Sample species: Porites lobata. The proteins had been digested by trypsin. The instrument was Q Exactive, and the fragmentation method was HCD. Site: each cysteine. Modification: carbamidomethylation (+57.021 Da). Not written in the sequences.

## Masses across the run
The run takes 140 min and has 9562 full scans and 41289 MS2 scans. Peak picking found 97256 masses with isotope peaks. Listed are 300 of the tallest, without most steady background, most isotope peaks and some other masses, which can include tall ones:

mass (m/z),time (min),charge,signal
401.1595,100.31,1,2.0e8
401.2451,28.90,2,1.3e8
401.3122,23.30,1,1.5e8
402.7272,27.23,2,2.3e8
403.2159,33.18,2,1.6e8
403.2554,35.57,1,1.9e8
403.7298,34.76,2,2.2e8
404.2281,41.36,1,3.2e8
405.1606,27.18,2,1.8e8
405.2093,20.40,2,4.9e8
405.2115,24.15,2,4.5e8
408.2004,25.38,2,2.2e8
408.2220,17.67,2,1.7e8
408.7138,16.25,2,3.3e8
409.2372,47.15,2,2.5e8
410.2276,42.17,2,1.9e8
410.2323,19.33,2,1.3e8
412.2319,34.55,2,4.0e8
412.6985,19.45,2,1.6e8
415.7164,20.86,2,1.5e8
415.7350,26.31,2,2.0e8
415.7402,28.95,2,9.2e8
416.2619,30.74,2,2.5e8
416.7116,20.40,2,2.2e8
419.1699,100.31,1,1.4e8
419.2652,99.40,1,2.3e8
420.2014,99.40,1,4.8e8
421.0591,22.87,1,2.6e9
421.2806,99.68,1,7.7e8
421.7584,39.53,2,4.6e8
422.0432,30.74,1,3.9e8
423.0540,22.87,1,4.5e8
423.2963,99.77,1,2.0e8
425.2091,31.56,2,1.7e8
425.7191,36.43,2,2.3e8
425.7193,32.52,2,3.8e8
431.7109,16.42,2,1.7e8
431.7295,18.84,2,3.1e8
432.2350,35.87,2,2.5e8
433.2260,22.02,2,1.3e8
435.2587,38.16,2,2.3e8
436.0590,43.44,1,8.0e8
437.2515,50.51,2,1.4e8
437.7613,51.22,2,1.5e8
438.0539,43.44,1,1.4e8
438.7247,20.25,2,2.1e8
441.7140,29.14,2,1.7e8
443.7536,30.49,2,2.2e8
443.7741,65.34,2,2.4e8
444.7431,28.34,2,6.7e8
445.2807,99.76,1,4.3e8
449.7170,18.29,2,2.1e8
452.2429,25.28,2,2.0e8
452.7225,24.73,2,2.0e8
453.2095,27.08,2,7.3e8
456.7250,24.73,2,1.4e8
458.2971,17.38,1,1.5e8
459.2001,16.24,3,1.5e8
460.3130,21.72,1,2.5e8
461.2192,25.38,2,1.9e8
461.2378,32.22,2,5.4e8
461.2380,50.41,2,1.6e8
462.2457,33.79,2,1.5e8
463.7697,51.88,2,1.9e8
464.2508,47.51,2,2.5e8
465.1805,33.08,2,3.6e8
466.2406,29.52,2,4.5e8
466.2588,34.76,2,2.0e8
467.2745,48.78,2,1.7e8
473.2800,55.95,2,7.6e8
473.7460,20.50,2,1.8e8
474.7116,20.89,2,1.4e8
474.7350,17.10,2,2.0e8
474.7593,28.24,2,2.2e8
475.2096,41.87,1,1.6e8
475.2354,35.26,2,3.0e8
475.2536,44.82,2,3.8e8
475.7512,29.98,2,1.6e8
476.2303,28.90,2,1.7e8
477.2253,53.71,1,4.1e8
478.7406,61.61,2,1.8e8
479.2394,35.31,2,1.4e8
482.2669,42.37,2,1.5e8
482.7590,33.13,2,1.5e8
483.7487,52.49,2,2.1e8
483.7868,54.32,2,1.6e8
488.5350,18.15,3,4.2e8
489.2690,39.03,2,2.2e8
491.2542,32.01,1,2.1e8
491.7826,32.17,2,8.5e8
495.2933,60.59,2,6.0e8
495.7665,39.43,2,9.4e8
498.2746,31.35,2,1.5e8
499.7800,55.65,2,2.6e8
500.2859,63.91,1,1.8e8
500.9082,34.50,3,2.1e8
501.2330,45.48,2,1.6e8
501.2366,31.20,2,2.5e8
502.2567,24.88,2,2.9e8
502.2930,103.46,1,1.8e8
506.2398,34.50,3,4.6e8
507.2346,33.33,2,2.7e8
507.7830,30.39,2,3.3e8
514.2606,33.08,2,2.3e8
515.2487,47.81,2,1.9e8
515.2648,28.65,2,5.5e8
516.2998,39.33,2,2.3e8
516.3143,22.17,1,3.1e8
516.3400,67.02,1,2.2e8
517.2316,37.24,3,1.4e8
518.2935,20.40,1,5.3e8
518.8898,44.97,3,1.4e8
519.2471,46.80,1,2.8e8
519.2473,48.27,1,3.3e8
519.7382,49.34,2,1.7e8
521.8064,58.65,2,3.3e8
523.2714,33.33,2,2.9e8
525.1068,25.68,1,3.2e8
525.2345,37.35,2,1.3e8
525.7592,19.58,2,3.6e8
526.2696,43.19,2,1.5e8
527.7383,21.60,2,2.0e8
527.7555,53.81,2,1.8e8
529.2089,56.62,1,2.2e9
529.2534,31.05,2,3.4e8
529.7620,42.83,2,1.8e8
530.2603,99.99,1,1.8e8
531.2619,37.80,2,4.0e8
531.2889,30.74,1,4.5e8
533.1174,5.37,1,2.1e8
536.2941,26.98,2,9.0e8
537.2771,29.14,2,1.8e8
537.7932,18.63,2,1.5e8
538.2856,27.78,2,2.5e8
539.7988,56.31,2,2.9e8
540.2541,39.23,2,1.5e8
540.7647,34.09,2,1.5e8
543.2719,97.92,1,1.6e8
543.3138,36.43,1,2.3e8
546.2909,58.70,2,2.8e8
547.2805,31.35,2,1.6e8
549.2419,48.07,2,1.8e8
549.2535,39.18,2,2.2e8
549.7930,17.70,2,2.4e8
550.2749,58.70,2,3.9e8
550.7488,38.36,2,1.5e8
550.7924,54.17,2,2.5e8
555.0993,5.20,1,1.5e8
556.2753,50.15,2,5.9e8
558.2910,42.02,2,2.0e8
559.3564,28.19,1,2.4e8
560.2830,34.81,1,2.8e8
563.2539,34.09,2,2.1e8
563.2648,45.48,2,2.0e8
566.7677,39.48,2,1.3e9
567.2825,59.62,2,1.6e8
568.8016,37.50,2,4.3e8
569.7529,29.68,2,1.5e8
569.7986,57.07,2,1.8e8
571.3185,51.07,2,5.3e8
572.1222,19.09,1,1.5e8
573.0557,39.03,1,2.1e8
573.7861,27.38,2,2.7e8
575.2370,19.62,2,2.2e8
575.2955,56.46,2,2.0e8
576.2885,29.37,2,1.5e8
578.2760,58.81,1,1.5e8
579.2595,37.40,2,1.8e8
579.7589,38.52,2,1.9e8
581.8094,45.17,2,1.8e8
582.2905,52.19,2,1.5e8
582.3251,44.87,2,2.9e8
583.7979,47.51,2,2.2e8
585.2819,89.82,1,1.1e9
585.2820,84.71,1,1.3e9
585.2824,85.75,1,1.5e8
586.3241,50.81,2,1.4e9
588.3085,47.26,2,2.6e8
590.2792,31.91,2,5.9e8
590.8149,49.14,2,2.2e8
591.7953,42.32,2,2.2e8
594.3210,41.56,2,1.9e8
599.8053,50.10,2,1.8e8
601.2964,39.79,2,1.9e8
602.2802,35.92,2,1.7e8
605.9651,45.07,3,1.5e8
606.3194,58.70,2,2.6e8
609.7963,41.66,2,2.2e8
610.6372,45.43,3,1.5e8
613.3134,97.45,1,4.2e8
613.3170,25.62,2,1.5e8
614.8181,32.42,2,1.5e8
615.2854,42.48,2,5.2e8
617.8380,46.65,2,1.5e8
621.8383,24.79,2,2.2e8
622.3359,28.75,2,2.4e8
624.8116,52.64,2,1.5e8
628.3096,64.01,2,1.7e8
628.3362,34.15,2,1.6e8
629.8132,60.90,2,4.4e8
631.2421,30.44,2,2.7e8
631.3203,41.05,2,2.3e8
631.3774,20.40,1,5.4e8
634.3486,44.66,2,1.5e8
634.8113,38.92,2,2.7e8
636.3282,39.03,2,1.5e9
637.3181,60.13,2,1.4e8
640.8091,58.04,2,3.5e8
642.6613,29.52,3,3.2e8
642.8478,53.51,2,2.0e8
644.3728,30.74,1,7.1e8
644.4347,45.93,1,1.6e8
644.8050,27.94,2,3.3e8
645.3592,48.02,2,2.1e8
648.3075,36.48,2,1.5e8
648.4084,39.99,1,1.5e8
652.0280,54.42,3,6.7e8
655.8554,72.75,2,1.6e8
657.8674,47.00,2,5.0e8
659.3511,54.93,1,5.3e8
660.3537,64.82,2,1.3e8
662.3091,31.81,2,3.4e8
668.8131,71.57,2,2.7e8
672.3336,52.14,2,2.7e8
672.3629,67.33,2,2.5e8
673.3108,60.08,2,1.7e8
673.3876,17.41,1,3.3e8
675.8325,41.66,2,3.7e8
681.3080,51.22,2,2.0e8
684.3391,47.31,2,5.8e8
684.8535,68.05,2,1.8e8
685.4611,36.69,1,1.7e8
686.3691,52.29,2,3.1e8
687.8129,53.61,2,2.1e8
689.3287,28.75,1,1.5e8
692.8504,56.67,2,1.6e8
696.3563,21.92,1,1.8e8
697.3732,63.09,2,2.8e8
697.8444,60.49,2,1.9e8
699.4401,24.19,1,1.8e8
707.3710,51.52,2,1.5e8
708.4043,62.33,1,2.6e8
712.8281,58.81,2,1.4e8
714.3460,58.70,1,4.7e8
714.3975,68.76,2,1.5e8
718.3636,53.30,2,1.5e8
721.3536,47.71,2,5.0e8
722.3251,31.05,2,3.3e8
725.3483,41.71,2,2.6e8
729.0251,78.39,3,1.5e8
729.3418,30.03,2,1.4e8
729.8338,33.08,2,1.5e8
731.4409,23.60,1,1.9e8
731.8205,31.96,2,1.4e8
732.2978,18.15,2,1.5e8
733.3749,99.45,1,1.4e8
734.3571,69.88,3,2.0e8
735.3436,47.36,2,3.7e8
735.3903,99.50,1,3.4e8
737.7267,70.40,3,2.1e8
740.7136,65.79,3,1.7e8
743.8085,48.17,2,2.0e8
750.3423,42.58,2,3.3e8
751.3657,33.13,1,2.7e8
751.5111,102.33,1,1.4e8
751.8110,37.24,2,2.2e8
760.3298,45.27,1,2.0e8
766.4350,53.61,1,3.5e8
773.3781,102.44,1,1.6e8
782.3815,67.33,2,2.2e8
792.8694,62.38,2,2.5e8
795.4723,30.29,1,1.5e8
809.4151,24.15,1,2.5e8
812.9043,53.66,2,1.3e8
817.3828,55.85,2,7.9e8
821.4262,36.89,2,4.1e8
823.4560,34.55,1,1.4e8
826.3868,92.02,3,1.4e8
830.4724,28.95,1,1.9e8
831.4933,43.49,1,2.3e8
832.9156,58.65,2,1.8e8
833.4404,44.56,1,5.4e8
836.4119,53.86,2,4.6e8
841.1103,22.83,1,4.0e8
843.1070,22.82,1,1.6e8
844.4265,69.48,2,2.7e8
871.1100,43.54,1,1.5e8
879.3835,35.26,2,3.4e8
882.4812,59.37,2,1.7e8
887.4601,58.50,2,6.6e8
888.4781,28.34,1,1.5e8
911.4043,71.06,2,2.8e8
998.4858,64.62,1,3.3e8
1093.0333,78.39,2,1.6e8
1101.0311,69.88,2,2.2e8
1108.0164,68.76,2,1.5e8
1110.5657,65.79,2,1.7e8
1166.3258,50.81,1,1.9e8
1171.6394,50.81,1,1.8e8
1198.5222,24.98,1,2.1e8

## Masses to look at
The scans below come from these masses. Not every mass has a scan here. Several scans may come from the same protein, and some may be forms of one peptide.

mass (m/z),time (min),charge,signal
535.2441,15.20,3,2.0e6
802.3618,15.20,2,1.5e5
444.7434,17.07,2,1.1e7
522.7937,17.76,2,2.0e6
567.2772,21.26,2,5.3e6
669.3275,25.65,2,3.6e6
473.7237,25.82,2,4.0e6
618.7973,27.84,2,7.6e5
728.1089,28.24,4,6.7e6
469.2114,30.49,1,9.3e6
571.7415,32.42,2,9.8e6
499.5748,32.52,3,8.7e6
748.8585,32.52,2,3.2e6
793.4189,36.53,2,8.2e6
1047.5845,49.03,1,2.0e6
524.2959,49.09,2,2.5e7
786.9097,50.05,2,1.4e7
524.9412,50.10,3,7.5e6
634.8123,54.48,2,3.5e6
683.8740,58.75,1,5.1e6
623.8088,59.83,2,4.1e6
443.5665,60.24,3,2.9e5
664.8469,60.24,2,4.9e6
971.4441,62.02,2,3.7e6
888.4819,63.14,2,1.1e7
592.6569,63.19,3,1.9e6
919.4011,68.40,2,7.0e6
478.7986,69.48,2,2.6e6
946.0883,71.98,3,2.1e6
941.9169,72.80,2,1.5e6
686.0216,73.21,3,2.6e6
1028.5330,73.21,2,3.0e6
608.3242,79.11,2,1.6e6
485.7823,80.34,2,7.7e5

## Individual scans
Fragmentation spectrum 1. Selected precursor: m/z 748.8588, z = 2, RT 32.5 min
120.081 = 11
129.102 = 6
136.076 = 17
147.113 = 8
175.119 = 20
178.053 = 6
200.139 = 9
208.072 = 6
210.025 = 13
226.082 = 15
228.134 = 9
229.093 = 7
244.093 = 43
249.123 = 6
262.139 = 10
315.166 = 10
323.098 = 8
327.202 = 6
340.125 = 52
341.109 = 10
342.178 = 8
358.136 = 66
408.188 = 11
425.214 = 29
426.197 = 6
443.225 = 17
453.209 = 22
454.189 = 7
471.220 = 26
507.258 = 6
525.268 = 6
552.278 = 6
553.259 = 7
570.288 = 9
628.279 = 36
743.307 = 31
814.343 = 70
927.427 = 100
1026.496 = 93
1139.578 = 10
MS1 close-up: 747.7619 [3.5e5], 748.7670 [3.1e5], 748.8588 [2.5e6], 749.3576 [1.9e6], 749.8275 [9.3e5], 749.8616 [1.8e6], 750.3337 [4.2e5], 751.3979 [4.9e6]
Fragment ions:
- y1, 175.12
- y5, 628.28
- y6, 743.31
- y7, 814.34
- y8, 927.43
- y9, 1026.50
- y10, 1139.58
- b2, 244.09
- b3, 358.14
- b4, 471.22
- b5, 570.29
- b2-H2O, 226.08
- b3-H2O, 340.13
- b3-NH3, 341.11
- b4-H2O, 453.21
- b4-NH3, 454.19
- b5-H2O, 552.28
- b5-NH3, 553.26
- a4, 443.23
- internal NI-CO, 200.14
- internal NI, 228.13
- internal NN, 229.09
- internal NIV, 327.20
- internal NNI, 342.18
Call: ENNIVLADSDNHR, 0.99
Source protein: Uncharacterized protein (PLOB_00014431, A0ABN8R3I6)

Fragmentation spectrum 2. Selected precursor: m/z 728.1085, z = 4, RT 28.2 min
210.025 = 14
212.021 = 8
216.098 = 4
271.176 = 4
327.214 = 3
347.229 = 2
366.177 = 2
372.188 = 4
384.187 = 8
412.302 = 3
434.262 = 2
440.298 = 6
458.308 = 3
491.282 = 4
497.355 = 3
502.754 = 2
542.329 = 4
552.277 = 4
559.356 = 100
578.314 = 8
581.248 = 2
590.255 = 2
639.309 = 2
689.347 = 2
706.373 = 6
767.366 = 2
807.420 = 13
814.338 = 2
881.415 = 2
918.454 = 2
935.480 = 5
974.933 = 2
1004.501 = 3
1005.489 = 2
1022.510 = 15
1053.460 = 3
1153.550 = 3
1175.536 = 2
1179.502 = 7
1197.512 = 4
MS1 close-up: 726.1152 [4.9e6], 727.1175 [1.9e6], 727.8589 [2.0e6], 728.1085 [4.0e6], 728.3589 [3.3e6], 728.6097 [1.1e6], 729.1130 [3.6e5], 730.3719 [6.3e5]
Fragment ions: no assignments
Call: unknown

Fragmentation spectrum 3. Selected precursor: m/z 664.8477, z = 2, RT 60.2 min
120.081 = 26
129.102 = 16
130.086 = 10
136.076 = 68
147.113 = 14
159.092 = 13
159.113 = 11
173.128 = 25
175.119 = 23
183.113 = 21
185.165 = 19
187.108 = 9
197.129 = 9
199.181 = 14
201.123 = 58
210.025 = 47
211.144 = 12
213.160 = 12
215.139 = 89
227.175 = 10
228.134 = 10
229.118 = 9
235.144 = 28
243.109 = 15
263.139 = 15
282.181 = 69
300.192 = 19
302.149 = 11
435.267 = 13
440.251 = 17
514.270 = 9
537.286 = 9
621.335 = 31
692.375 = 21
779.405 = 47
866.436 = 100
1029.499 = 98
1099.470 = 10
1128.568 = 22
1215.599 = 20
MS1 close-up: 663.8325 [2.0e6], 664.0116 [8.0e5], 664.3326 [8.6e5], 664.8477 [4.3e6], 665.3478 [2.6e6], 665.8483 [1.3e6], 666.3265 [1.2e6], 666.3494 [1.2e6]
Fragment ions:
- y1, 175.12
- y3, 435.27
- y5, 621.34
- y6, 692.38
- y7, 779.41
- y8, 866.44
- y9, 1029.50
- y10, 1128.57
- y11, 1215.60
- b2, 201.12
- b3, 300.19
- b2-H2O, 183.11
- b3-H2O, 282.18
- a2, 173.13
- internal SV-CO, 159.11
- internal SV, 187.11
- internal VY-CO, 235.14
- internal VY, 263.14
- imm(F), 120.08
- imm(Y), 136.08
Call: ISVYSSAGEFIR, 0.99
Source protein: Uncharacterized protein (PLOB_00014431, A0ABN8R3I6)

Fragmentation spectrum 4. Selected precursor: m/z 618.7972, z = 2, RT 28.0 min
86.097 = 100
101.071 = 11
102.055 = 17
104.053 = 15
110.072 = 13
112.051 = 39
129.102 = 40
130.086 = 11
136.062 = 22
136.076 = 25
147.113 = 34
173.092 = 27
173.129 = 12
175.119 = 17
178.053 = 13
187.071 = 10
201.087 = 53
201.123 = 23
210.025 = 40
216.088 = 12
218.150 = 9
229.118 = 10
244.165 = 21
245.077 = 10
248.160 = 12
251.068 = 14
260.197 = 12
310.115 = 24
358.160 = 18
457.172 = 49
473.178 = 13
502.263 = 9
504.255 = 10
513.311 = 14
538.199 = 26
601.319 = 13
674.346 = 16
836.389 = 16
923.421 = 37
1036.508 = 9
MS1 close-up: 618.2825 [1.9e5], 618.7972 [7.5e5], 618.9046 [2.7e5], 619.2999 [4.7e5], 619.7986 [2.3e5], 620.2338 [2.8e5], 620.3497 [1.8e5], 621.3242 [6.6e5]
Fragment ions:
- y1, 147.11
- y2, 244.17
- y6, 502.26
- y9, 836.39
- y10, 923.42
- y11, 1036.51
- b2, 201.09
- y1-H2O, 129.10
- y1-NH3, 130.09
- a2, 173.09
- imm(L/I), 86.10
- imm(E), 102.06
- imm(Y), 136.08
Call: AEISGNYSGGGPK, 0.99
Source protein: CS domain-containing protein (PLOB_00023464, A0ABN8NPW1)

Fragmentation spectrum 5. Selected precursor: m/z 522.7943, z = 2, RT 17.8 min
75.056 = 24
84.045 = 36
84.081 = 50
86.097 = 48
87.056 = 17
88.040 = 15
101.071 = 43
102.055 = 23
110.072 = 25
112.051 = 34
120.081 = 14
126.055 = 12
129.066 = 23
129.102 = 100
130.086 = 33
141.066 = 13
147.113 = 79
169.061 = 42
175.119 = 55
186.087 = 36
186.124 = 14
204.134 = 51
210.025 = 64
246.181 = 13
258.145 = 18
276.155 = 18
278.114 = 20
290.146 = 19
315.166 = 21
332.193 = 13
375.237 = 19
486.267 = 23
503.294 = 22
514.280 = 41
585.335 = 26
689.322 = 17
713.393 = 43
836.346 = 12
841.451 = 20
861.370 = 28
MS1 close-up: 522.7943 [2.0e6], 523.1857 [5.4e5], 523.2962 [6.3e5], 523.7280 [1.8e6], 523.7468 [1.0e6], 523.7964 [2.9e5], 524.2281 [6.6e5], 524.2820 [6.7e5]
Fragment ions:
- y1, 147.11
- y2, 204.13
- y3, 332.19
- b4, 486.27
- b5, 585.34
- b6, 713.39
- b7, 841.45
- y1-H2O, 129.10
- y1-NH3, 130.09
- y2-H2O, 186.12
- y3-NH3, 315.17
- prec-NH3²⁺, 514.28
- imm(E-H2O), 84.05
- imm(K-NH3), 84.08
- imm(L/I), 86.10
- imm(Q), 101.07
- imm(E), 102.06
Call: RLSEVQQGK, 0.95
Source protein: Galactokinase (PLOB_00003327, A0ABN8Q7D4)

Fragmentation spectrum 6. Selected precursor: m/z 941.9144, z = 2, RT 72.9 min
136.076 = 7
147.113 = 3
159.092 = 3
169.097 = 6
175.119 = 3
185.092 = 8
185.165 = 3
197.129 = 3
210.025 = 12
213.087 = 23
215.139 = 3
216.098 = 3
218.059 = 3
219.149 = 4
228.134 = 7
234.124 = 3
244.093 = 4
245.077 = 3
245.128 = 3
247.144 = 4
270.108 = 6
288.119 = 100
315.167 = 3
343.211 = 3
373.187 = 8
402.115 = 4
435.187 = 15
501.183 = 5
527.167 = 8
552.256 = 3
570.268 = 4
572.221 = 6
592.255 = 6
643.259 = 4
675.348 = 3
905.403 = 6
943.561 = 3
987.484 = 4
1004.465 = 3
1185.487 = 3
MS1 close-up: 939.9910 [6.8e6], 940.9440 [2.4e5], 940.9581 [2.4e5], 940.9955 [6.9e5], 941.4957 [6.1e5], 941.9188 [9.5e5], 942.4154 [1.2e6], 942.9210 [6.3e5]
Fragment ions:
- y3, 288.12
- y4, 435.19
- b2, 247.14
- b7, 675.35
- b9, 905.40
- b10, 1004.47
- y3-H2O, 270.11
- b4-H2O, 373.19
- a2, 219.15
- internal PD-CO, 185.09
- internal PD, 213.09
- internal SQ, 216.10
- internal GC, 218.06
- internal LN, 228.13
- internal FP, 245.13
Call: VFGSQGVDDVGCLNFPDG, 0.90
Source protein: Uncharacterized protein (PLOB_00014431, A0ABN8R3I6)

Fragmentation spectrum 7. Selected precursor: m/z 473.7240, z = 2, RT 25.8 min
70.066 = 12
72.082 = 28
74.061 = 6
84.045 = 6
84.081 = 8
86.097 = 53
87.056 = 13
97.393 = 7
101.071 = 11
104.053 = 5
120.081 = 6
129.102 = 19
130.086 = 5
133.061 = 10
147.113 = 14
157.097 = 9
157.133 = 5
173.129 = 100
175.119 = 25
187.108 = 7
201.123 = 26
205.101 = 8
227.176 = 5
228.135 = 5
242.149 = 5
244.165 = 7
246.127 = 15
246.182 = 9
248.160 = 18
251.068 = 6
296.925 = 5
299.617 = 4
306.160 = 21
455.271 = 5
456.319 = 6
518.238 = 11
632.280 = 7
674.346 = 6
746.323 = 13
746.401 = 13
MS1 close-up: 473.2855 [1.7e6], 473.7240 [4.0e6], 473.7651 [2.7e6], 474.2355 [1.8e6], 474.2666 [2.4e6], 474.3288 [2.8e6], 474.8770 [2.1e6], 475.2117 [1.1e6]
Fragment ions:
- y1, 175.12
- y2, 306.16
- y4, 518.24
- y5, 632.28
- y6, 746.32
- b2, 201.12
- a2, 173.13
- internal LN, 228.14
- imm(P), 70.07
- imm(L/I), 86.10
- imm(N), 87.06
- imm(M), 104.05
Call: SLNNPDMR, 0.99
Source protein: ATP-citrate synthase (PLOB_00007212, A0ABN8QJY3)

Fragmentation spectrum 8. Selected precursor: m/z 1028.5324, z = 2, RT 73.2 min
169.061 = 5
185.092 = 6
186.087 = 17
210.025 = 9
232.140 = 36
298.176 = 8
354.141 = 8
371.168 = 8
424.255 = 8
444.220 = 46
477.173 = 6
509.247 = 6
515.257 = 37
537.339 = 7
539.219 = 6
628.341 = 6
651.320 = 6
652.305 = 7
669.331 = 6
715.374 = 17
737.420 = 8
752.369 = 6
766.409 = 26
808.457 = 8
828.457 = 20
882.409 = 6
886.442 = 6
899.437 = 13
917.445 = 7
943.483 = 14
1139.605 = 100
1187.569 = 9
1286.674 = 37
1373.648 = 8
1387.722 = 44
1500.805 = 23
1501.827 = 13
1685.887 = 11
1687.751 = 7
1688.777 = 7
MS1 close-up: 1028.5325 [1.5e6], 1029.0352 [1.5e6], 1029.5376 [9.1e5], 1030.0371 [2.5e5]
Fragment ions:
- y2, 232.14
- y4, 444.22
- y5, 515.26
- y6, 628.34
- y7, 715.37
- y8, 828.46
- y9, 943.48
- y11, 1139.61
- y12, 1286.67
- y13, 1387.72
- y14, 1500.81
- y16, 1685.89
- b2, 186.09
- b4, 371.17
- b7, 669.33
- b9, 917.45
- b2-NH3, 169.06
- b4-NH3, 354.14
- b6-NH3, 539.22
- b7-H2O, 651.32
- b7-NH3, 652.31
- b8-H2O, 752.37
- b9-H2O, 899.44
Call: GQGQGQLTFPVDLSIAPDGR, 0.99
Source protein: Uncharacterized protein (PLOB_00014431, A0ABN8R3I6)

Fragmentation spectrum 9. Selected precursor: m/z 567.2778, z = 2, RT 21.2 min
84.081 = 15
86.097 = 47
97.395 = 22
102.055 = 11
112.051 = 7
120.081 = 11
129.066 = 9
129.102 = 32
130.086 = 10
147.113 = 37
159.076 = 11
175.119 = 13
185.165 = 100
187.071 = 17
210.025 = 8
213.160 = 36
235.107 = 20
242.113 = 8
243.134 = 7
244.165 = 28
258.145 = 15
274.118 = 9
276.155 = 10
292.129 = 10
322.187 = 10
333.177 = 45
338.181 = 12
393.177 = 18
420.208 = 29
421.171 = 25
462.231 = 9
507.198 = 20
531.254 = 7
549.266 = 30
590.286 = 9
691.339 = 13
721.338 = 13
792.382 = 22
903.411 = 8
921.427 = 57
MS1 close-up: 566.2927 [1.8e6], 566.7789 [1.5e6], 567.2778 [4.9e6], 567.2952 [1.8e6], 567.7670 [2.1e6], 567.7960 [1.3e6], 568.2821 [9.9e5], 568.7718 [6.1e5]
Fragment ions:
- y1, 147.11
- y2, 276.16
- y8, 792.38
- y1-H2O, 129.10
- y1-NH3, 130.09
- y2-H2O, 258.15
- y9-NH3, 903.41
- imm(K-NH3), 84.08
- imm(E), 102.06
Call: GRQSSSGPTEK, 0.40; alternatively SATAGTHFNAR selected as M+1, 0.15

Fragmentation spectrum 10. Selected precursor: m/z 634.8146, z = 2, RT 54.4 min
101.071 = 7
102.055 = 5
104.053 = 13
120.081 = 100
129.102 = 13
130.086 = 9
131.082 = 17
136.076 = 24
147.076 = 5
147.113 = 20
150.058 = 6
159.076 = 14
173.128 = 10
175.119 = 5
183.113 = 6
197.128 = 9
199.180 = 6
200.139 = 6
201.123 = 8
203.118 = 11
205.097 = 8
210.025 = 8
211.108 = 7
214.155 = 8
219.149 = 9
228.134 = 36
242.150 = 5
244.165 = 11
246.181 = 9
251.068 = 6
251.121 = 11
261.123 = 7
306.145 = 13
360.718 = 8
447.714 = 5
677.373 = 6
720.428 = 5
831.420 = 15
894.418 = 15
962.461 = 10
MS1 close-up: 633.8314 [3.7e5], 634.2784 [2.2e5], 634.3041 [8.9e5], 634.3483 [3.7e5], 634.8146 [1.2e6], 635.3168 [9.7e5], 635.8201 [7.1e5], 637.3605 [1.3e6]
Fragment ions:
- y1, 147.11
- y8, 894.42
- y8²⁺, 447.71
- b2, 228.13
- y1-H2O, 129.10
- y1-NH3, 130.09
- b2-NH3, 211.11
- a2, 200.14
- internal VT-CO, 173.13
- internal VT-H2O, 183.11
- internal VT, 201.12
- imm(F), 120.08
- imm(Y), 136.08
Call: LNFPDGVTYDK, 0.55
Source protein: Uncharacterized protein (PLOB_00014431, A0ABN8R3I6), if the peptide is right

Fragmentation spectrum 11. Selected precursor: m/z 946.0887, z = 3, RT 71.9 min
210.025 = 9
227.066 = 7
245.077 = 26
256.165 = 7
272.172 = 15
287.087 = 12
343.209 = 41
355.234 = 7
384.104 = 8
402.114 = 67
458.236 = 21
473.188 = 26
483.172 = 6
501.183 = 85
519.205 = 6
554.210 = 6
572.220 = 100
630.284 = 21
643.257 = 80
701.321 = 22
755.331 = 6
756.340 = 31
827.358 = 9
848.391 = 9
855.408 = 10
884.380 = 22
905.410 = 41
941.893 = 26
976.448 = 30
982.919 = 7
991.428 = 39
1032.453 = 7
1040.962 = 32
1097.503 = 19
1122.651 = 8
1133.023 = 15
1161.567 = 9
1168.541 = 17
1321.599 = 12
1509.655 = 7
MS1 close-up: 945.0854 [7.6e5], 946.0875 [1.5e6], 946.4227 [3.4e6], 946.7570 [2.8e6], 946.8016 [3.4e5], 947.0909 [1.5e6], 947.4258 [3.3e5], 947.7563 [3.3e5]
Fragment ions: no assignments
Call: unidentified

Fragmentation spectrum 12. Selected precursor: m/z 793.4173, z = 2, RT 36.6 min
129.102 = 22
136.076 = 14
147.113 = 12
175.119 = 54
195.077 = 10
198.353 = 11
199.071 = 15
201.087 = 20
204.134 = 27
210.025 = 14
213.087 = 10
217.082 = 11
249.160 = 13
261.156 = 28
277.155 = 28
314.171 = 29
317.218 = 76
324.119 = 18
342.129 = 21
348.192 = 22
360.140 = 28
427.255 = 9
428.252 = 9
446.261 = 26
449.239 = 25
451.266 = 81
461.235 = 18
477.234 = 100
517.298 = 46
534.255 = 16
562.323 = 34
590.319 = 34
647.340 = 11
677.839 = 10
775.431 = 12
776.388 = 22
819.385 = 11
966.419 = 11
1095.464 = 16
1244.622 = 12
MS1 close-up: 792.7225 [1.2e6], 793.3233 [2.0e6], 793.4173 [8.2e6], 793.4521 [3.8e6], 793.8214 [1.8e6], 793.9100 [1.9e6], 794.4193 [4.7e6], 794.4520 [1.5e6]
Fragment ions: no assignments
Call: unassigned

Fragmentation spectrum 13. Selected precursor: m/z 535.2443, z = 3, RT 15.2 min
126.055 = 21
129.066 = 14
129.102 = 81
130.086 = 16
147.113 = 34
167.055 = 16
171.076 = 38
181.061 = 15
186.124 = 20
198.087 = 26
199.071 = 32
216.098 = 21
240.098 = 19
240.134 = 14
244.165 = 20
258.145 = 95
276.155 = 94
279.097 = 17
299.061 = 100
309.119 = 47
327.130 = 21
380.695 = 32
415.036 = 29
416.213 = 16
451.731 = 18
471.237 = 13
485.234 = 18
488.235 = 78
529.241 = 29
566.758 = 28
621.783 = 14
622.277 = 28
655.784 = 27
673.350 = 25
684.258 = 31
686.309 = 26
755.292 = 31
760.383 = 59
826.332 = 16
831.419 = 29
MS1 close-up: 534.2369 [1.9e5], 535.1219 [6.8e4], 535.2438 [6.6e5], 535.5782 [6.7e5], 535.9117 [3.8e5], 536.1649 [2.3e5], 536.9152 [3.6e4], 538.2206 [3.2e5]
Fragment ions:
- y1, 147.11
- y2, 276.16
- y4, 488.24
- y6, 673.35
- y7, 760.38
- y7²⁺, 380.70
- y8, 831.42
- y8²⁺, 416.21
- y9²⁺, 451.73
- y11²⁺, 566.76
- b2, 216.10
- y1-H2O, 129.10
- y1-NH3, 130.09
- y2-H2O, 258.15
- y12-H2O²⁺, 621.78
- y12-NH3²⁺, 622.28
- y13-NH3²⁺, 686.31
- b2-H2O, 198.09
- b2-NH3, 199.07
- b3-NH3, 327.13
- b6-H2O, 684.26
- b7-H2O, 755.29
- b8-H2O, 826.33
- b13-H2O²⁺, 655.78
- prec-H2O³⁺, 529.24
- internal GK, 186.12
Call: QSQQDDAASGKPDEK, 0.99
Source protein: Kinesin-like protein KIF28P (PLOB_00008446, A0ABN8N9I2)

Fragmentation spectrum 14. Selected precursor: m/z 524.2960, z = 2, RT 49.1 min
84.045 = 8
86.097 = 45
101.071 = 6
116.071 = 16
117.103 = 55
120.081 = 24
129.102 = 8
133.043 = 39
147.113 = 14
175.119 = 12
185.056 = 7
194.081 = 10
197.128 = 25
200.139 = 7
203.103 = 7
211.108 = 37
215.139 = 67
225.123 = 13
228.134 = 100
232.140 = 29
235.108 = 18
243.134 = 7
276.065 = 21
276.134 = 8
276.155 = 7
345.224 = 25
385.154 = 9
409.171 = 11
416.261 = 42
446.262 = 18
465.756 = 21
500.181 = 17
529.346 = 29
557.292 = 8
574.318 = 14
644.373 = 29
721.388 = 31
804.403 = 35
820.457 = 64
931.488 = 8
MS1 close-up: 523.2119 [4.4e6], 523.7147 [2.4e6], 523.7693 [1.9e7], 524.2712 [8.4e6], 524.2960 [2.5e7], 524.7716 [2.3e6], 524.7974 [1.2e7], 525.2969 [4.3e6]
Fragment ions:
- y1, 147.11
- y2, 276.16
- y4, 446.26
- y5, 574.32
- y6, 721.39
- y7, 820.46
- b2, 228.13
- y1-H2O, 129.10
- y5-NH3, 557.29
- y8-NH3, 931.49
- y8-H2O²⁺, 465.76
- b2-NH3, 211.11
- a2, 200.14
- internal FQ, 276.13
- imm(E-H2O), 84.05
- imm(L/I), 86.10
- imm(Q), 101.07
- imm(F), 120.08
Call: VQVFQGLEK, 0.98
Source protein: Uncharacterized protein (PLOB_00014431, A0ABN8R3I6)
Probably mixed in: EICDLALGR, charge 2, m/z 523.77; its peaks: y1 175.12, y2 232.14, b2 243.13, y3 345.22, y4 416.26, y5 529.35, y6 644.37, y7 804.40

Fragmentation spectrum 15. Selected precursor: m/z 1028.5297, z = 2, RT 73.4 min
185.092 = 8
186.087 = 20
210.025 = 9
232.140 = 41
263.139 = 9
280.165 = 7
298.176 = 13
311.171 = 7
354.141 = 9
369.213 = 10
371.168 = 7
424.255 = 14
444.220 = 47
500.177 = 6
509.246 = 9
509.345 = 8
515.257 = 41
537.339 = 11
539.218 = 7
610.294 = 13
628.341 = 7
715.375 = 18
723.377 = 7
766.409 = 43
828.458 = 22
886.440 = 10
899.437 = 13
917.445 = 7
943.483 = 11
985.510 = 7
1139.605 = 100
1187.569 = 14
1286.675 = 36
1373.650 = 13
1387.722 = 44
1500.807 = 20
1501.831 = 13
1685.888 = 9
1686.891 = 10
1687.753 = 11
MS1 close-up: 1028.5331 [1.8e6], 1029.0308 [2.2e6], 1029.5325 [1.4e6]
Same precursor as scan 8 and at about the same time. Recurring here: that scan's y7, y8, y9, y11, y12, y13, y14 and y16.
Fragment ions:
- y2, 232.14
- y4, 444.22
- y5, 515.26
- y6, 628.34
- y7, 715.38
- y8, 828.46
- y9, 943.48
- y11, 1139.61
- y12, 1286.68
- y13, 1387.72
- y14, 1500.81
- y16, 1685.89
- b2, 186.09
- b4, 371.17
- b9, 917.45
- b4-NH3, 354.14
- b6-NH3, 539.22
- b9-H2O, 899.44
- internal SIAP, 369.21
- y16+i, 1686.89
Call: GQGQGQLTFPVDLSIAPDGR, 0.99
Source protein: Uncharacterized protein (PLOB_00014431, A0ABN8R3I6)

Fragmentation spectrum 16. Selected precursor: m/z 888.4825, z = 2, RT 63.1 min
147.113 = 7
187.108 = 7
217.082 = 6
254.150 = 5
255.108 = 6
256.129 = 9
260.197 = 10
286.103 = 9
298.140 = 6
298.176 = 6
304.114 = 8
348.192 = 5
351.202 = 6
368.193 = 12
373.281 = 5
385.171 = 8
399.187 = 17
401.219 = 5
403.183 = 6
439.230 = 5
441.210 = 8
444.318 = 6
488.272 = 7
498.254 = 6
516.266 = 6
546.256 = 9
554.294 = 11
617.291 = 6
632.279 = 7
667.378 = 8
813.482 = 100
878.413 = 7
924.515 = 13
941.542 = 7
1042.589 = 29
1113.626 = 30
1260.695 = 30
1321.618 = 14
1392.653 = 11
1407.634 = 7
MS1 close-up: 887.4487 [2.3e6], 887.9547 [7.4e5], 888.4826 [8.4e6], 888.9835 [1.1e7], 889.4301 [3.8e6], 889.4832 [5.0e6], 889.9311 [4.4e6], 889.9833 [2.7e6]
Fragment ions:
- y1, 147.11
- y2, 260.20
- y3, 373.28
- y4, 444.32
- y9, 813.48
- y10, 941.54
- y11, 1042.59
- y12, 1113.63
- y13, 1260.70
- b2, 187.11
- b4, 403.18
- b5, 516.27
- y10-NH3, 924.52
- b3-H2O, 298.14
- b4-H2O, 385.17
- b5-H2O, 498.25
- a5, 488.27
- internal SE, 217.08
- internal SES-H2O, 286.10
- internal SES, 304.11
- internal SLF, 348.19
- internal PGSGAA, 441.21
Call: VSESLFATQPGSGAAILK, 0.99
Source protein: Galactokinase (PLOB_00003327, A0ABN8Q7D4)

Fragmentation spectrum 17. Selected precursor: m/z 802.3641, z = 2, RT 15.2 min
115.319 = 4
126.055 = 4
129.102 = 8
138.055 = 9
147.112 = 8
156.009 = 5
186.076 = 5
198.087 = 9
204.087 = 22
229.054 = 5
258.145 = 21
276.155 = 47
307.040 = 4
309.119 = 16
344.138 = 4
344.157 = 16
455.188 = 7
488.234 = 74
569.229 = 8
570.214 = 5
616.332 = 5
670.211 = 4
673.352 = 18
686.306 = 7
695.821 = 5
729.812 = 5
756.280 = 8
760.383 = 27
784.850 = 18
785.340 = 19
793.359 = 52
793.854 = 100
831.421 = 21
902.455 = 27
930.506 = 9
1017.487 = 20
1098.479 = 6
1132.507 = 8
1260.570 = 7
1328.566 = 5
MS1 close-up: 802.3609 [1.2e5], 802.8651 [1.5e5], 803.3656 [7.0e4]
Same neutral mass as scan 13, at another charge and at about the same time. Recurring here: that scan's y1, y2, y4, y6, y7 and y8.
Fragment ions:
- y1, 147.11
- y2, 276.16
- y4, 488.23
- y5, 616.33
- y6, 673.35
- y7, 760.38
- y8, 831.42
- y9, 902.46
- y10, 1017.49
- y11, 1132.51
- y12, 1260.57
- b3, 344.16
- b13, 1328.57
- y1-H2O, 129.10
- y2-H2O, 258.15
- y13-NH3²⁺, 686.31
- b2-H2O, 198.09
- b4-NH3, 455.19
- b5-H2O, 569.23
- b5-NH3, 570.21
- b7-NH3, 756.28
- b11-H2O, 1098.48
- prec-H2O²⁺, 793.36
- prec-NH3²⁺, 793.85
Call: QSQQDDAASGKPDEK, 0.99
Source protein: Kinesin-like protein KIF28P (PLOB_00008446, A0ABN8N9I2)

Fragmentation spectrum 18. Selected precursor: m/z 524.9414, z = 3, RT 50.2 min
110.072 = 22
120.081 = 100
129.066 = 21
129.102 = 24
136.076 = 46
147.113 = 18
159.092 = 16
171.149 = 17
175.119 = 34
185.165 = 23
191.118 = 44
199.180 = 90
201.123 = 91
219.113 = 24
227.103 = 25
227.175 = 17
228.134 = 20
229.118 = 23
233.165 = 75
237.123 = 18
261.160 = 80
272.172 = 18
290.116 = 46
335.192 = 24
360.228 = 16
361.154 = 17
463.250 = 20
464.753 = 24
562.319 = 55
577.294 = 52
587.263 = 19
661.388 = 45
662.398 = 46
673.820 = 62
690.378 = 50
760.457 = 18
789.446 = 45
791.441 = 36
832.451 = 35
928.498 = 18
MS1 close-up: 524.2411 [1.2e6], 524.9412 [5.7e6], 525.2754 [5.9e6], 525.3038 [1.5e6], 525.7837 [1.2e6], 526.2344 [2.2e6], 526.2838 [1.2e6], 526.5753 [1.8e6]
Fragment ions:
- y1, 147.11
- y3, 335.19
- y4, 463.25
- y5, 562.32
- y6, 661.39
- y7, 760.46
- b2, 229.12
- b5, 587.26
- y1-H2O, 129.10
- a2, 201.12
Call: DLEQTPEVVVQSTK, 0.90
Source protein: Class II aldolase/adducin N-terminal domain-containing protein (PLOB_00030445, A0ABN8NVV3)

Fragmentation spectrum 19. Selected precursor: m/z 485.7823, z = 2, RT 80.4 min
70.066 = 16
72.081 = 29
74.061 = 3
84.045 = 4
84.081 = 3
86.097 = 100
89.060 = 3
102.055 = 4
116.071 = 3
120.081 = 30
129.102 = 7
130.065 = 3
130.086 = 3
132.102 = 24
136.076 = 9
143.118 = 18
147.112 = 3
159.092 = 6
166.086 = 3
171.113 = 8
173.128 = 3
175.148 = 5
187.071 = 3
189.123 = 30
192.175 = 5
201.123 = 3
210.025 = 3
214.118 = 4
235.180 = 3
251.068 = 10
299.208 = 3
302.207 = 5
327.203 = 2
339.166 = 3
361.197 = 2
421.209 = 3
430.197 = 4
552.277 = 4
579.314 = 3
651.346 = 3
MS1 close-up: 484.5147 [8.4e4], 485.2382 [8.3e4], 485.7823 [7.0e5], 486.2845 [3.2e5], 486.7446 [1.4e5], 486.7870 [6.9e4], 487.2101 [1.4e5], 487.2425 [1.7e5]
Fragment ions:
- y1, 132.10
- y2, 189.12
- y3, 302.21
- b2, 187.07
- y2-H2O, 171.11
- b4-H2O, 339.17
- b7-H2O, 552.28
- b8-H2O, 651.35
- a1, 102.06
- internal GVG, 214.12
- internal GIGV, 327.20
- imm(V), 72.08
- imm(E-H2O), 84.05
- imm(L/I), 86.10
Call: EGIGVGGVLGL, 0.70
Source protein: ATP-citrate synthase (PLOB_00007212, A0ABN8QJY3), if the peptide is right

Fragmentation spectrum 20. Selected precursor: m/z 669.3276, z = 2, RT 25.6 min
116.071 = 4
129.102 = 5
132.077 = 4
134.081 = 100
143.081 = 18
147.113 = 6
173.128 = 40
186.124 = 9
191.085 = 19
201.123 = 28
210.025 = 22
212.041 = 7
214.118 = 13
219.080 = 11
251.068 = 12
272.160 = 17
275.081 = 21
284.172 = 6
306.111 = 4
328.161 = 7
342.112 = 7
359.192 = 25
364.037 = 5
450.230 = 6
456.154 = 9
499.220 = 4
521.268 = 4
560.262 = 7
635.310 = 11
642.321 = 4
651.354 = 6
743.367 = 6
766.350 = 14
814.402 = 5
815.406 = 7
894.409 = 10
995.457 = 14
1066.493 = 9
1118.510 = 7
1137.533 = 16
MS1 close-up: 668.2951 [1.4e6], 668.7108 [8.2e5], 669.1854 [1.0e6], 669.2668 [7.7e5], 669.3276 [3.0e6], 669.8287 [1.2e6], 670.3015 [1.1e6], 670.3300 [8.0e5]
Fragment ions:
- y4, 450.23
- y5, 521.27
- y6, 635.31
- y7, 766.35
- y8, 894.41
- y9, 995.46
- y10, 1066.49
- y11, 1137.53
- b2, 201.12
- b3, 272.16
- y11-H2O²⁺, 560.26
- a2, 173.13
Call: TVAATQMNATSSR, 0.99
Source protein: Kinesin-like protein KIF28P (PLOB_00008446, A0ABN8N9I2)

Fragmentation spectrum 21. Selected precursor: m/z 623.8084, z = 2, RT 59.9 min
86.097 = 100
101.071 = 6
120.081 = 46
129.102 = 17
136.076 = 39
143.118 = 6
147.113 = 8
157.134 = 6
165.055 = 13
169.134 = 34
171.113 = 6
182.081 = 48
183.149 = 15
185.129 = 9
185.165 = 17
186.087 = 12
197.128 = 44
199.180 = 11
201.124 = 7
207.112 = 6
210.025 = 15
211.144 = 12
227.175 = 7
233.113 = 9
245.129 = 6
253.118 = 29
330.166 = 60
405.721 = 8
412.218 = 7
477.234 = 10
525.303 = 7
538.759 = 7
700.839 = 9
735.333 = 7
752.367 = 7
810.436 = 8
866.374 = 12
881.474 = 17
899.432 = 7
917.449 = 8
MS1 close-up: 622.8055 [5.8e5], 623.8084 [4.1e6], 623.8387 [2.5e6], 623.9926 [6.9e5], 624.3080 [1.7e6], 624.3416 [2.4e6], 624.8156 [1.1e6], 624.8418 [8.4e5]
Compared with scan 15, this peptide measures about 809.44 Da lighter. Recurring here: scan 15's b2 and b9. Shifted by that mass: that scan's y11 to 330.17 (y3 here), y12 to 477.23 (y4 here).
Fragment ions:
- y2, 233.11
- y3, 330.17
- y4, 477.23
- b2, 186.09
- b9, 917.45
- b8-H2O, 752.37
- b9-H2O, 899.43
- imm(L/I), 86.10
- imm(Q), 101.07
- imm(F), 120.08
Call: GQGQGQLTFPVD, 0.70
Source protein: Uncharacterized protein (PLOB_00014431, A0ABN8R3I6), if the peptide is right

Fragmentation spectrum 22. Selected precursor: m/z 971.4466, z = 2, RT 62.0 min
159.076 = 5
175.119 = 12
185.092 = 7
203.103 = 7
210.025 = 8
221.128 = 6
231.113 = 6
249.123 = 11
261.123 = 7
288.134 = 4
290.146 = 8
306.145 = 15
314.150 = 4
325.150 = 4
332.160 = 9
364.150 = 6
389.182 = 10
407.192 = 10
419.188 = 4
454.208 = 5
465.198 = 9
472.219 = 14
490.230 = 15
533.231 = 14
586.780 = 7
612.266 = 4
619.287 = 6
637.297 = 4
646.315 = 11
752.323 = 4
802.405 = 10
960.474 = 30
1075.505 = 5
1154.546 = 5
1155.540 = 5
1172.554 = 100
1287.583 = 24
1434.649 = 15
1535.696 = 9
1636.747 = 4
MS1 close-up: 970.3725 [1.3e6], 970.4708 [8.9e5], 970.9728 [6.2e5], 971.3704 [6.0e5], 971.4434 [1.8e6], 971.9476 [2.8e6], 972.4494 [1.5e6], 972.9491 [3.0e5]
Fragment ions:
- y1, 175.12
- y2, 290.15
- y3, 419.19
- y4, 533.23
- y5, 646.32
- y7, 802.41
- y9, 960.47
- y10, 1075.51
- y11, 1172.55
- y11²⁺, 586.78
- y12, 1287.58
- y13, 1434.65
- y14, 1535.70
- y15, 1636.75
- b2, 159.08
- b3, 306.15
- b4, 407.19
- y11-H2O, 1154.55
- b3-H2O, 288.13
- b4-H2O, 389.18
- b5-H2O, 490.23
- b6-H2O, 637.30
- b7-H2O, 752.32
- internal TT-H2O, 185.09
- internal TT, 203.10
- internal FT-CO, 221.13
- internal FT-H2O, 231.11
- internal FT, 249.12
- internal TFD, 364.15
- internal TTFD, 465.20
- y11-H2O+i, 1155.54
Call: SAFTTFDPDGTGVINEDR, 0.99
Source protein: EF-hand domain-containing protein (PLOB_00031824, A0ABN8P0A8)

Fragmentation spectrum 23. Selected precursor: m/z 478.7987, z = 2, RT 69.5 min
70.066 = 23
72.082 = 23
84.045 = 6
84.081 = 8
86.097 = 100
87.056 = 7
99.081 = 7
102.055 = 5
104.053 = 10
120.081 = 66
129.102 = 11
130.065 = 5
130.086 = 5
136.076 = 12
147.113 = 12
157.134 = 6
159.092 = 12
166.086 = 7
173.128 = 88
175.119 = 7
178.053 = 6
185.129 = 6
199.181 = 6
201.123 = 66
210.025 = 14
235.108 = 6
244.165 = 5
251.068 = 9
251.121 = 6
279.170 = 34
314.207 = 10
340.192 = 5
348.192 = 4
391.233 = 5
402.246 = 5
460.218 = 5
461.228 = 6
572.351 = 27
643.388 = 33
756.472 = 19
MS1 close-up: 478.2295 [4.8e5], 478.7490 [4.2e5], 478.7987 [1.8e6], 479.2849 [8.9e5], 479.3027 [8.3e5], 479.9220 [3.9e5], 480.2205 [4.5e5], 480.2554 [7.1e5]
Fragment ions:
- y1, 175.12
- y3, 402.25
- y5, 572.35
- y6, 643.39
- y7, 756.47
- b2, 201.12
- b3, 314.21
- a2, 173.13
- internal LA-CO, 157.13
- internal LA, 185.13
- imm(L/I), 86.10
- imm(N), 87.06
Call: SLLAGLLNR, 0.99
Source protein: G protein-coupled receptor kinase (PLOB_00019814, A0ABN8NK60)

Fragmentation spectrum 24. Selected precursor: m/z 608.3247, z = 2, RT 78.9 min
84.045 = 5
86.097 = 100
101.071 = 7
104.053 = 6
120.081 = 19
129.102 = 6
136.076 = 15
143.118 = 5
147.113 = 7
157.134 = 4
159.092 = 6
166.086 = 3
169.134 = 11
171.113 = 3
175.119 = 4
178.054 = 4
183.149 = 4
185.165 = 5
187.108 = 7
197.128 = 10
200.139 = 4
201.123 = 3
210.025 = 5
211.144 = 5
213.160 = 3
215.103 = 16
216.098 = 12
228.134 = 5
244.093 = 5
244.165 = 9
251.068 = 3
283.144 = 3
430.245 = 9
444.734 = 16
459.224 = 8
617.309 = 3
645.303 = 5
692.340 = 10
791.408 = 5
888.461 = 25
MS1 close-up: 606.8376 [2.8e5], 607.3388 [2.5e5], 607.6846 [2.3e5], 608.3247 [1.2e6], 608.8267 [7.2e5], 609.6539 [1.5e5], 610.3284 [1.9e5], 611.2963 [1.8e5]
Fragment ions:
- y1, 147.11
- y2, 244.17
- y3, 430.25
- y5, 692.34
- y6, 791.41
- y7, 888.46
- y7²⁺, 444.73
- b2, 215.10
- y1-H2O, 129.10
- a2, 187.11
- internal PV-CO, 169.13
- internal IP-CO, 183.15
- internal PV, 197.13
- internal IP, 211.14
- internal PVFD, 459.22
- internal PVFDW, 645.30
- imm(L/I), 86.10
- imm(F), 120.08
- imm(W), 159.09
Call: VDIPVFDWPK, 0.99
Source protein: Gamma-amino-N-butyrate transaminase (PLOB_00038672, A0ABN8P7C5)

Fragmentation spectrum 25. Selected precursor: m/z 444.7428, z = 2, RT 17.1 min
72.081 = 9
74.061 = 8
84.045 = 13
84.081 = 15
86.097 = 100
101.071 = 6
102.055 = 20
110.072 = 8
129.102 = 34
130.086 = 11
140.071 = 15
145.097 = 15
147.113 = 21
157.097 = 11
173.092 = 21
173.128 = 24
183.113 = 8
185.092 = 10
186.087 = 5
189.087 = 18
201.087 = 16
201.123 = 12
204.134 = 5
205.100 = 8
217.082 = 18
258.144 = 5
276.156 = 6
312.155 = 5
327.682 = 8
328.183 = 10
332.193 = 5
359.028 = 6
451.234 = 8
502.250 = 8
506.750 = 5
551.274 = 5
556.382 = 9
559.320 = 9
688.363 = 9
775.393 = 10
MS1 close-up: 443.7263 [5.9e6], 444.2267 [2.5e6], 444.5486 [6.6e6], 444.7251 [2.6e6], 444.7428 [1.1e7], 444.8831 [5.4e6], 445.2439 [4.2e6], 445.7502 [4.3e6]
Against scan 5, this peptide measures about 156.10 Da lighter. The peaks in common include that scan's y1, y2 and y3.
Fragment ions:
- y1, 147.11
- y2, 204.13
- y3, 332.19
- y5, 559.32
- y6, 688.36
- y7, 775.39
- b2, 201.12
- y1-H2O, 129.10
- y1-NH3, 130.09
- b2-H2O, 183.11
- b3-H2O, 312.16
- a2, 173.13
- internal QG, 186.09
- internal SE-CO, 189.09
- internal SE, 217.08
- imm(V), 72.08
- imm(E-H2O), 84.05
- imm(K-NH3), 84.08
- imm(L/I), 86.10
- imm(Q), 101.07
- imm(E), 102.06
Call: LSEVQQGK, 0.99
Source protein: Galactokinase (PLOB_00003327, A0ABN8Q7D4)

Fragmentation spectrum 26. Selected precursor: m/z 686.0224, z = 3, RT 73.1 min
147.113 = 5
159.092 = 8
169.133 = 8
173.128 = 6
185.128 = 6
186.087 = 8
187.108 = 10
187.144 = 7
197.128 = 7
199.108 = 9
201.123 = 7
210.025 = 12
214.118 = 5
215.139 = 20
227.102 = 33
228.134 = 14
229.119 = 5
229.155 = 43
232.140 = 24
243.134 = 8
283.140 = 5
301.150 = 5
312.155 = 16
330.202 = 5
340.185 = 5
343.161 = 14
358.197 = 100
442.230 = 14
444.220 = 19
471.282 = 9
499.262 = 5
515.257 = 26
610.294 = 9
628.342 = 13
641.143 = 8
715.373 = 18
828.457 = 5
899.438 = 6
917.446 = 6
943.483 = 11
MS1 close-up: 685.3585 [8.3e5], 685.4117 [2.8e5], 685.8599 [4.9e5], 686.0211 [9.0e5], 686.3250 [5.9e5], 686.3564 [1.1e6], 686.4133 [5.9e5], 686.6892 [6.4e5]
The same neutral mass as scan 15, in a different charge state and at about the same time. Shared peaks include that scan's b9, y2, y4, y5, y6, y7, y8 and y9.
Fragment ions:
- y2, 232.14
- y4, 444.22
- y5, 515.26
- y6, 628.34
- y7, 715.37
- y8, 828.46
- y9, 943.48
- b2, 186.09
- b9, 917.45
- b9-H2O, 899.44
- internal PV-CO, 169.13
- internal LS-CO, 173.13
- internal IA, 185.13
- internal LT-CO, 187.14
- internal PV, 197.13
- internal LS, 201.12
- internal LT, 215.14
- internal DL, 229.12
- internal PVD, 312.16
Call: GQGQGQLTFPVDLSIAPDGR, 0.90
Source protein: Uncharacterized protein (PLOB_00014431, A0ABN8R3I6)

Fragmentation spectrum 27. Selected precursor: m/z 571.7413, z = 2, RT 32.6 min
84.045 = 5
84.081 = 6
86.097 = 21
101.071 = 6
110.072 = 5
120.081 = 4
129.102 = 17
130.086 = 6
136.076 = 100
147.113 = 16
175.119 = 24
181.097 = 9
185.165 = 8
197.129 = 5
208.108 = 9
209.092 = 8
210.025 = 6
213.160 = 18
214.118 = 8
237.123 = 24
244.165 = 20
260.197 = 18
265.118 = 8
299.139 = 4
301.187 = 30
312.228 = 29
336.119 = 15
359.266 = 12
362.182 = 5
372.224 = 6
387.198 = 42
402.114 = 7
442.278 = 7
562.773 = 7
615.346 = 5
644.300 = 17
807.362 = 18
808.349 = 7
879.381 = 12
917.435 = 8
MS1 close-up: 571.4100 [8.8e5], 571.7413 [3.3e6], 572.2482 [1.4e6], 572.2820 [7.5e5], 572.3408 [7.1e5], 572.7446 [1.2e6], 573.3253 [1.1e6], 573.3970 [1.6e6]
Fragment ions:
- y1, 175.12
- y3, 387.20
- y6, 644.30
- y7, 807.36
- b3, 336.12
- imm(Y), 136.08
Call: DGYYAADPDR, 0.90
Source protein: Galactokinase (PLOB_00003327, A0ABN8Q7D4)

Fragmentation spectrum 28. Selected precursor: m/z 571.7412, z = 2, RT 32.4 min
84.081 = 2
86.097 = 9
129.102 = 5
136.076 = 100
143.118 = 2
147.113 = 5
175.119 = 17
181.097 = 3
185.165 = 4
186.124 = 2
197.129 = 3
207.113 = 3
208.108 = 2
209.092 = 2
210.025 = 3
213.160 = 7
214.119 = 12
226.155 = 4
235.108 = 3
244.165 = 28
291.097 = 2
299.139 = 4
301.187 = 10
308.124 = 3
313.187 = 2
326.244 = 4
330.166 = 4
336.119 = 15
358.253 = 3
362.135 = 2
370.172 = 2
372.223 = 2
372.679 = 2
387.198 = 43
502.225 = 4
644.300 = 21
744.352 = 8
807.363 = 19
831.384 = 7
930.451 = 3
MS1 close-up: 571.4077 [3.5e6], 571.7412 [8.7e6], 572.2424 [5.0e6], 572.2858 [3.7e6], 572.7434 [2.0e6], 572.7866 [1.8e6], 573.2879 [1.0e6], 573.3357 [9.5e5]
Same precursor as scan 27 and at about the same time. Recurring here: scan 27's b3, y1, y3, y6 and y7.
Fragment ions:
- y1, 175.12
- y3, 387.20
- y4, 502.23
- y6, 644.30
- y7, 807.36
- b3, 336.12
- y3-NH3, 370.17
- a3, 308.12
- internal YA-CO, 207.11
- internal YA, 235.11
- imm(Y), 136.08
Call: DGYYAADPDR, 0.99
Source protein: Galactokinase (PLOB_00003327, A0ABN8Q7D4)
Probably mixed in: VNVSPEVEDR, charge 2, m/z 572.29; its peaks: b2 214.12, b3 313.19, y6 744.35, y7 831.38, y8 930.45

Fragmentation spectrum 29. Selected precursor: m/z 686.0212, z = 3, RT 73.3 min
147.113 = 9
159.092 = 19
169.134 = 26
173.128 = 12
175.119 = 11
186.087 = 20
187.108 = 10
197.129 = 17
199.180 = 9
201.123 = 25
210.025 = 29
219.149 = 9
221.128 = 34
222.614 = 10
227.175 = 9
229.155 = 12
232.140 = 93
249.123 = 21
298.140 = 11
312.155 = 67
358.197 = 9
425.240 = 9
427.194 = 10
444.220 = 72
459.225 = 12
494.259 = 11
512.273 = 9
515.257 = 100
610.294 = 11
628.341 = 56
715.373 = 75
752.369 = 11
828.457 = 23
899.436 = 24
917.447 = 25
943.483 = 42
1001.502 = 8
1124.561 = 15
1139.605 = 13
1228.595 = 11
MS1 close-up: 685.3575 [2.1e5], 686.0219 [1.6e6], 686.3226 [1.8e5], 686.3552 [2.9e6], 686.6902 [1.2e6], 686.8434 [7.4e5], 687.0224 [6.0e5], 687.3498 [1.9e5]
Same neutral mass as scan 15, at another charge and at about the same time. Shared peaks include that scan's y2, y4, y5, y6, y7, y8, y9 and y11.
Fragment ions:
- y1, 175.12
- y2, 232.14
- y4, 444.22
- y4²⁺, 222.61
- y5, 515.26
- y6, 628.34
- y7, 715.37
- y8, 828.46
- y9, 943.48
- y11, 1139.61
- b2, 186.09
- b9, 917.45
- b12, 1228.60
- y4-NH3, 427.19
- b8-H2O, 752.37
- b9-H2O, 899.44
- internal PV-CO, 169.13
- internal LS-CO, 173.13
- internal PV, 197.13
- internal LS, 201.12
- internal TF-CO, 221.13
- internal TF, 249.12
- internal PVD, 312.16
- internal PVDL, 425.24
- internal FPVD, 459.23
- internal PVDLS, 512.27
Call: GQGQGQLTFPVDLSIAPDGR, 0.99
Source protein: Uncharacterized protein (PLOB_00014431, A0ABN8R3I6)

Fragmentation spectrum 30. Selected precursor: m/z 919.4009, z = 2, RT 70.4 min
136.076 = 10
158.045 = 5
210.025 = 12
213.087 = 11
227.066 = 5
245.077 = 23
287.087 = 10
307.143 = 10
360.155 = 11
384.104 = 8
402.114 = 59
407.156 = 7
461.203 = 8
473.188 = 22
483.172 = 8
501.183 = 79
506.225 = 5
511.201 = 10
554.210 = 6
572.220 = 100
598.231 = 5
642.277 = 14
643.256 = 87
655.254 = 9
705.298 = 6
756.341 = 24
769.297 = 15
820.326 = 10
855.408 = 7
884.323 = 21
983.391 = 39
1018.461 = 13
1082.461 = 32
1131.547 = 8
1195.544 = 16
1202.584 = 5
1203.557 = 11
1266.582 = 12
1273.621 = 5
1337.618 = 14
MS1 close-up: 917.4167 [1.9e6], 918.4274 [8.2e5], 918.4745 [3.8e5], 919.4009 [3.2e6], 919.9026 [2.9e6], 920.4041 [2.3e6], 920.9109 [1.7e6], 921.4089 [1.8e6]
Fragment ions: no assignments
Call: none found

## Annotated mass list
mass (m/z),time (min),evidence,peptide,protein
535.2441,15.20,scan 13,QSQQDDAASGKPDEK,Kinesin-like protein KIF28P (A0ABN8N9I2)
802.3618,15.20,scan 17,QSQQDDAASGKPDEK,Kinesin-like protein KIF28P (A0ABN8N9I2)
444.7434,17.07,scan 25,LSEVQQGK,Galactokinase (A0ABN8Q7D4)
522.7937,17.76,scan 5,RLSEVQQGK,Galactokinase (A0ABN8Q7D4)
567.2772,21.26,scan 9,GRQSSSGPTEK (only a guess),-
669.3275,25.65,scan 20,TVAATQMNATSSR,Kinesin-like protein KIF28P (A0ABN8N9I2)
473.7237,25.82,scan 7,SLNNPDMR,ATP-citrate synthase (A0ABN8QJY3)
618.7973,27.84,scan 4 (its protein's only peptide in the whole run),AEISGNYSGGGPK,CS domain-containing protein (A0ABN8NPW1) (rests on one peptide)
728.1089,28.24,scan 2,unlabelled,-
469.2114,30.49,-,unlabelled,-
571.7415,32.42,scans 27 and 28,DGYYAADPDR,Galactokinase (A0ABN8Q7D4)
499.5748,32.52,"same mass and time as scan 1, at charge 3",ENNIVLADSDNHR,Uncharacterized protein (A0ABN8R3I6)
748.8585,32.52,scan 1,ENNIVLADSDNHR,Uncharacterized protein (A0ABN8R3I6)
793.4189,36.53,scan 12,unlabelled,-
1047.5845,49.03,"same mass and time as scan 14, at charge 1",VQVFQGLEK,Uncharacterized protein (A0ABN8R3I6)
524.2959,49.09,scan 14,VQVFQGLEK,Uncharacterized protein (A0ABN8R3I6)
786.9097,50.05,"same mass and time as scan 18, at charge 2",DLEQTPEVVVQSTK,Class II aldolase/adducin N-terminal domain-containing protein (A0ABN8NVV3)
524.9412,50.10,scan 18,DLEQTPEVVVQSTK,Class II aldolase/adducin N-terminal domain-containing protein (A0ABN8NVV3)
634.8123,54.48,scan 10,LNFPDGVTYDK (uncertain),"Uncharacterized protein (A0ABN8R3I6), if the peptide is right"
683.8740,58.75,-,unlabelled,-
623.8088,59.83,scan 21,GQGQGQLTFPVD (uncertain),"Uncharacterized protein (A0ABN8R3I6), if the peptide is right"
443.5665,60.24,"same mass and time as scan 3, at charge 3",ISVYSSAGEFIR,Uncharacterized protein (A0ABN8R3I6)
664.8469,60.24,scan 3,ISVYSSAGEFIR,Uncharacterized protein (A0ABN8R3I6)
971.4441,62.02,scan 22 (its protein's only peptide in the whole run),SAFTTFDPDGTGVINEDR,EF-hand domain-containing protein (A0ABN8P0A8) (rests on one peptide)
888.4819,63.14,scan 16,VSESLFATQPGSGAAILK,Galactokinase (A0ABN8Q7D4)
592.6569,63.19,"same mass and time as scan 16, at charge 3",VSESLFATQPGSGAAILK,Galactokinase (A0ABN8Q7D4)
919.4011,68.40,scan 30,unlabelled,-
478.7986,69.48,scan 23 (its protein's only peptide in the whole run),SLLAGLLNR,G protein-coupled receptor kinase (A0ABN8NK60) (rests on one peptide)
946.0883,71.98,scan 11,unlabelled,-
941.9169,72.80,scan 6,VFGSQGVDDVGCLNFPDG,Uncharacterized protein (A0ABN8R3I6)
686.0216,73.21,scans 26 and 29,GQGQGQLTFPVDLSIAPDGR,Uncharacterized protein (A0ABN8R3I6)
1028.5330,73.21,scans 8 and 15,GQGQGQLTFPVDLSIAPDGR,Uncharacterized protein (A0ABN8R3I6)
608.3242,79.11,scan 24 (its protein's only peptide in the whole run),VDIPVFDWPK,Gamma-amino-N-butyrate transaminase (A0ABN8P7C5) (rests on one peptide)
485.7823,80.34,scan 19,EGIGVGGVLGL (uncertain),"ATP-citrate synthase (A0ABN8QJY3), if the peptide is right"

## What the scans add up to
- Scans 1, 3, 6, 8, 14, 15, 26 and 29: 5 peptides of Uncharacterized protein (PLOB_00014431, A0ABN8R3I6). These scans cover residues 54-71, 77-101, 240-259 and 270-278 of its 280 residues. Scans 10 and 21 may belong here too.
- Scans 5, 16, 25, 27 and 28: 4 peptides of Galactokinase (PLOB_00003327, A0ABN8Q7D4). These scans cover residues 280-288, 439-448 and 452-469 of its 471 residues.
- Scans 13, 17 and 20: 2 peptides of Kinesin-like protein KIF28P (PLOB_00008446, A0ABN8N9I2). These scans cover residues 212-224 and 431-445 of its 987 residues.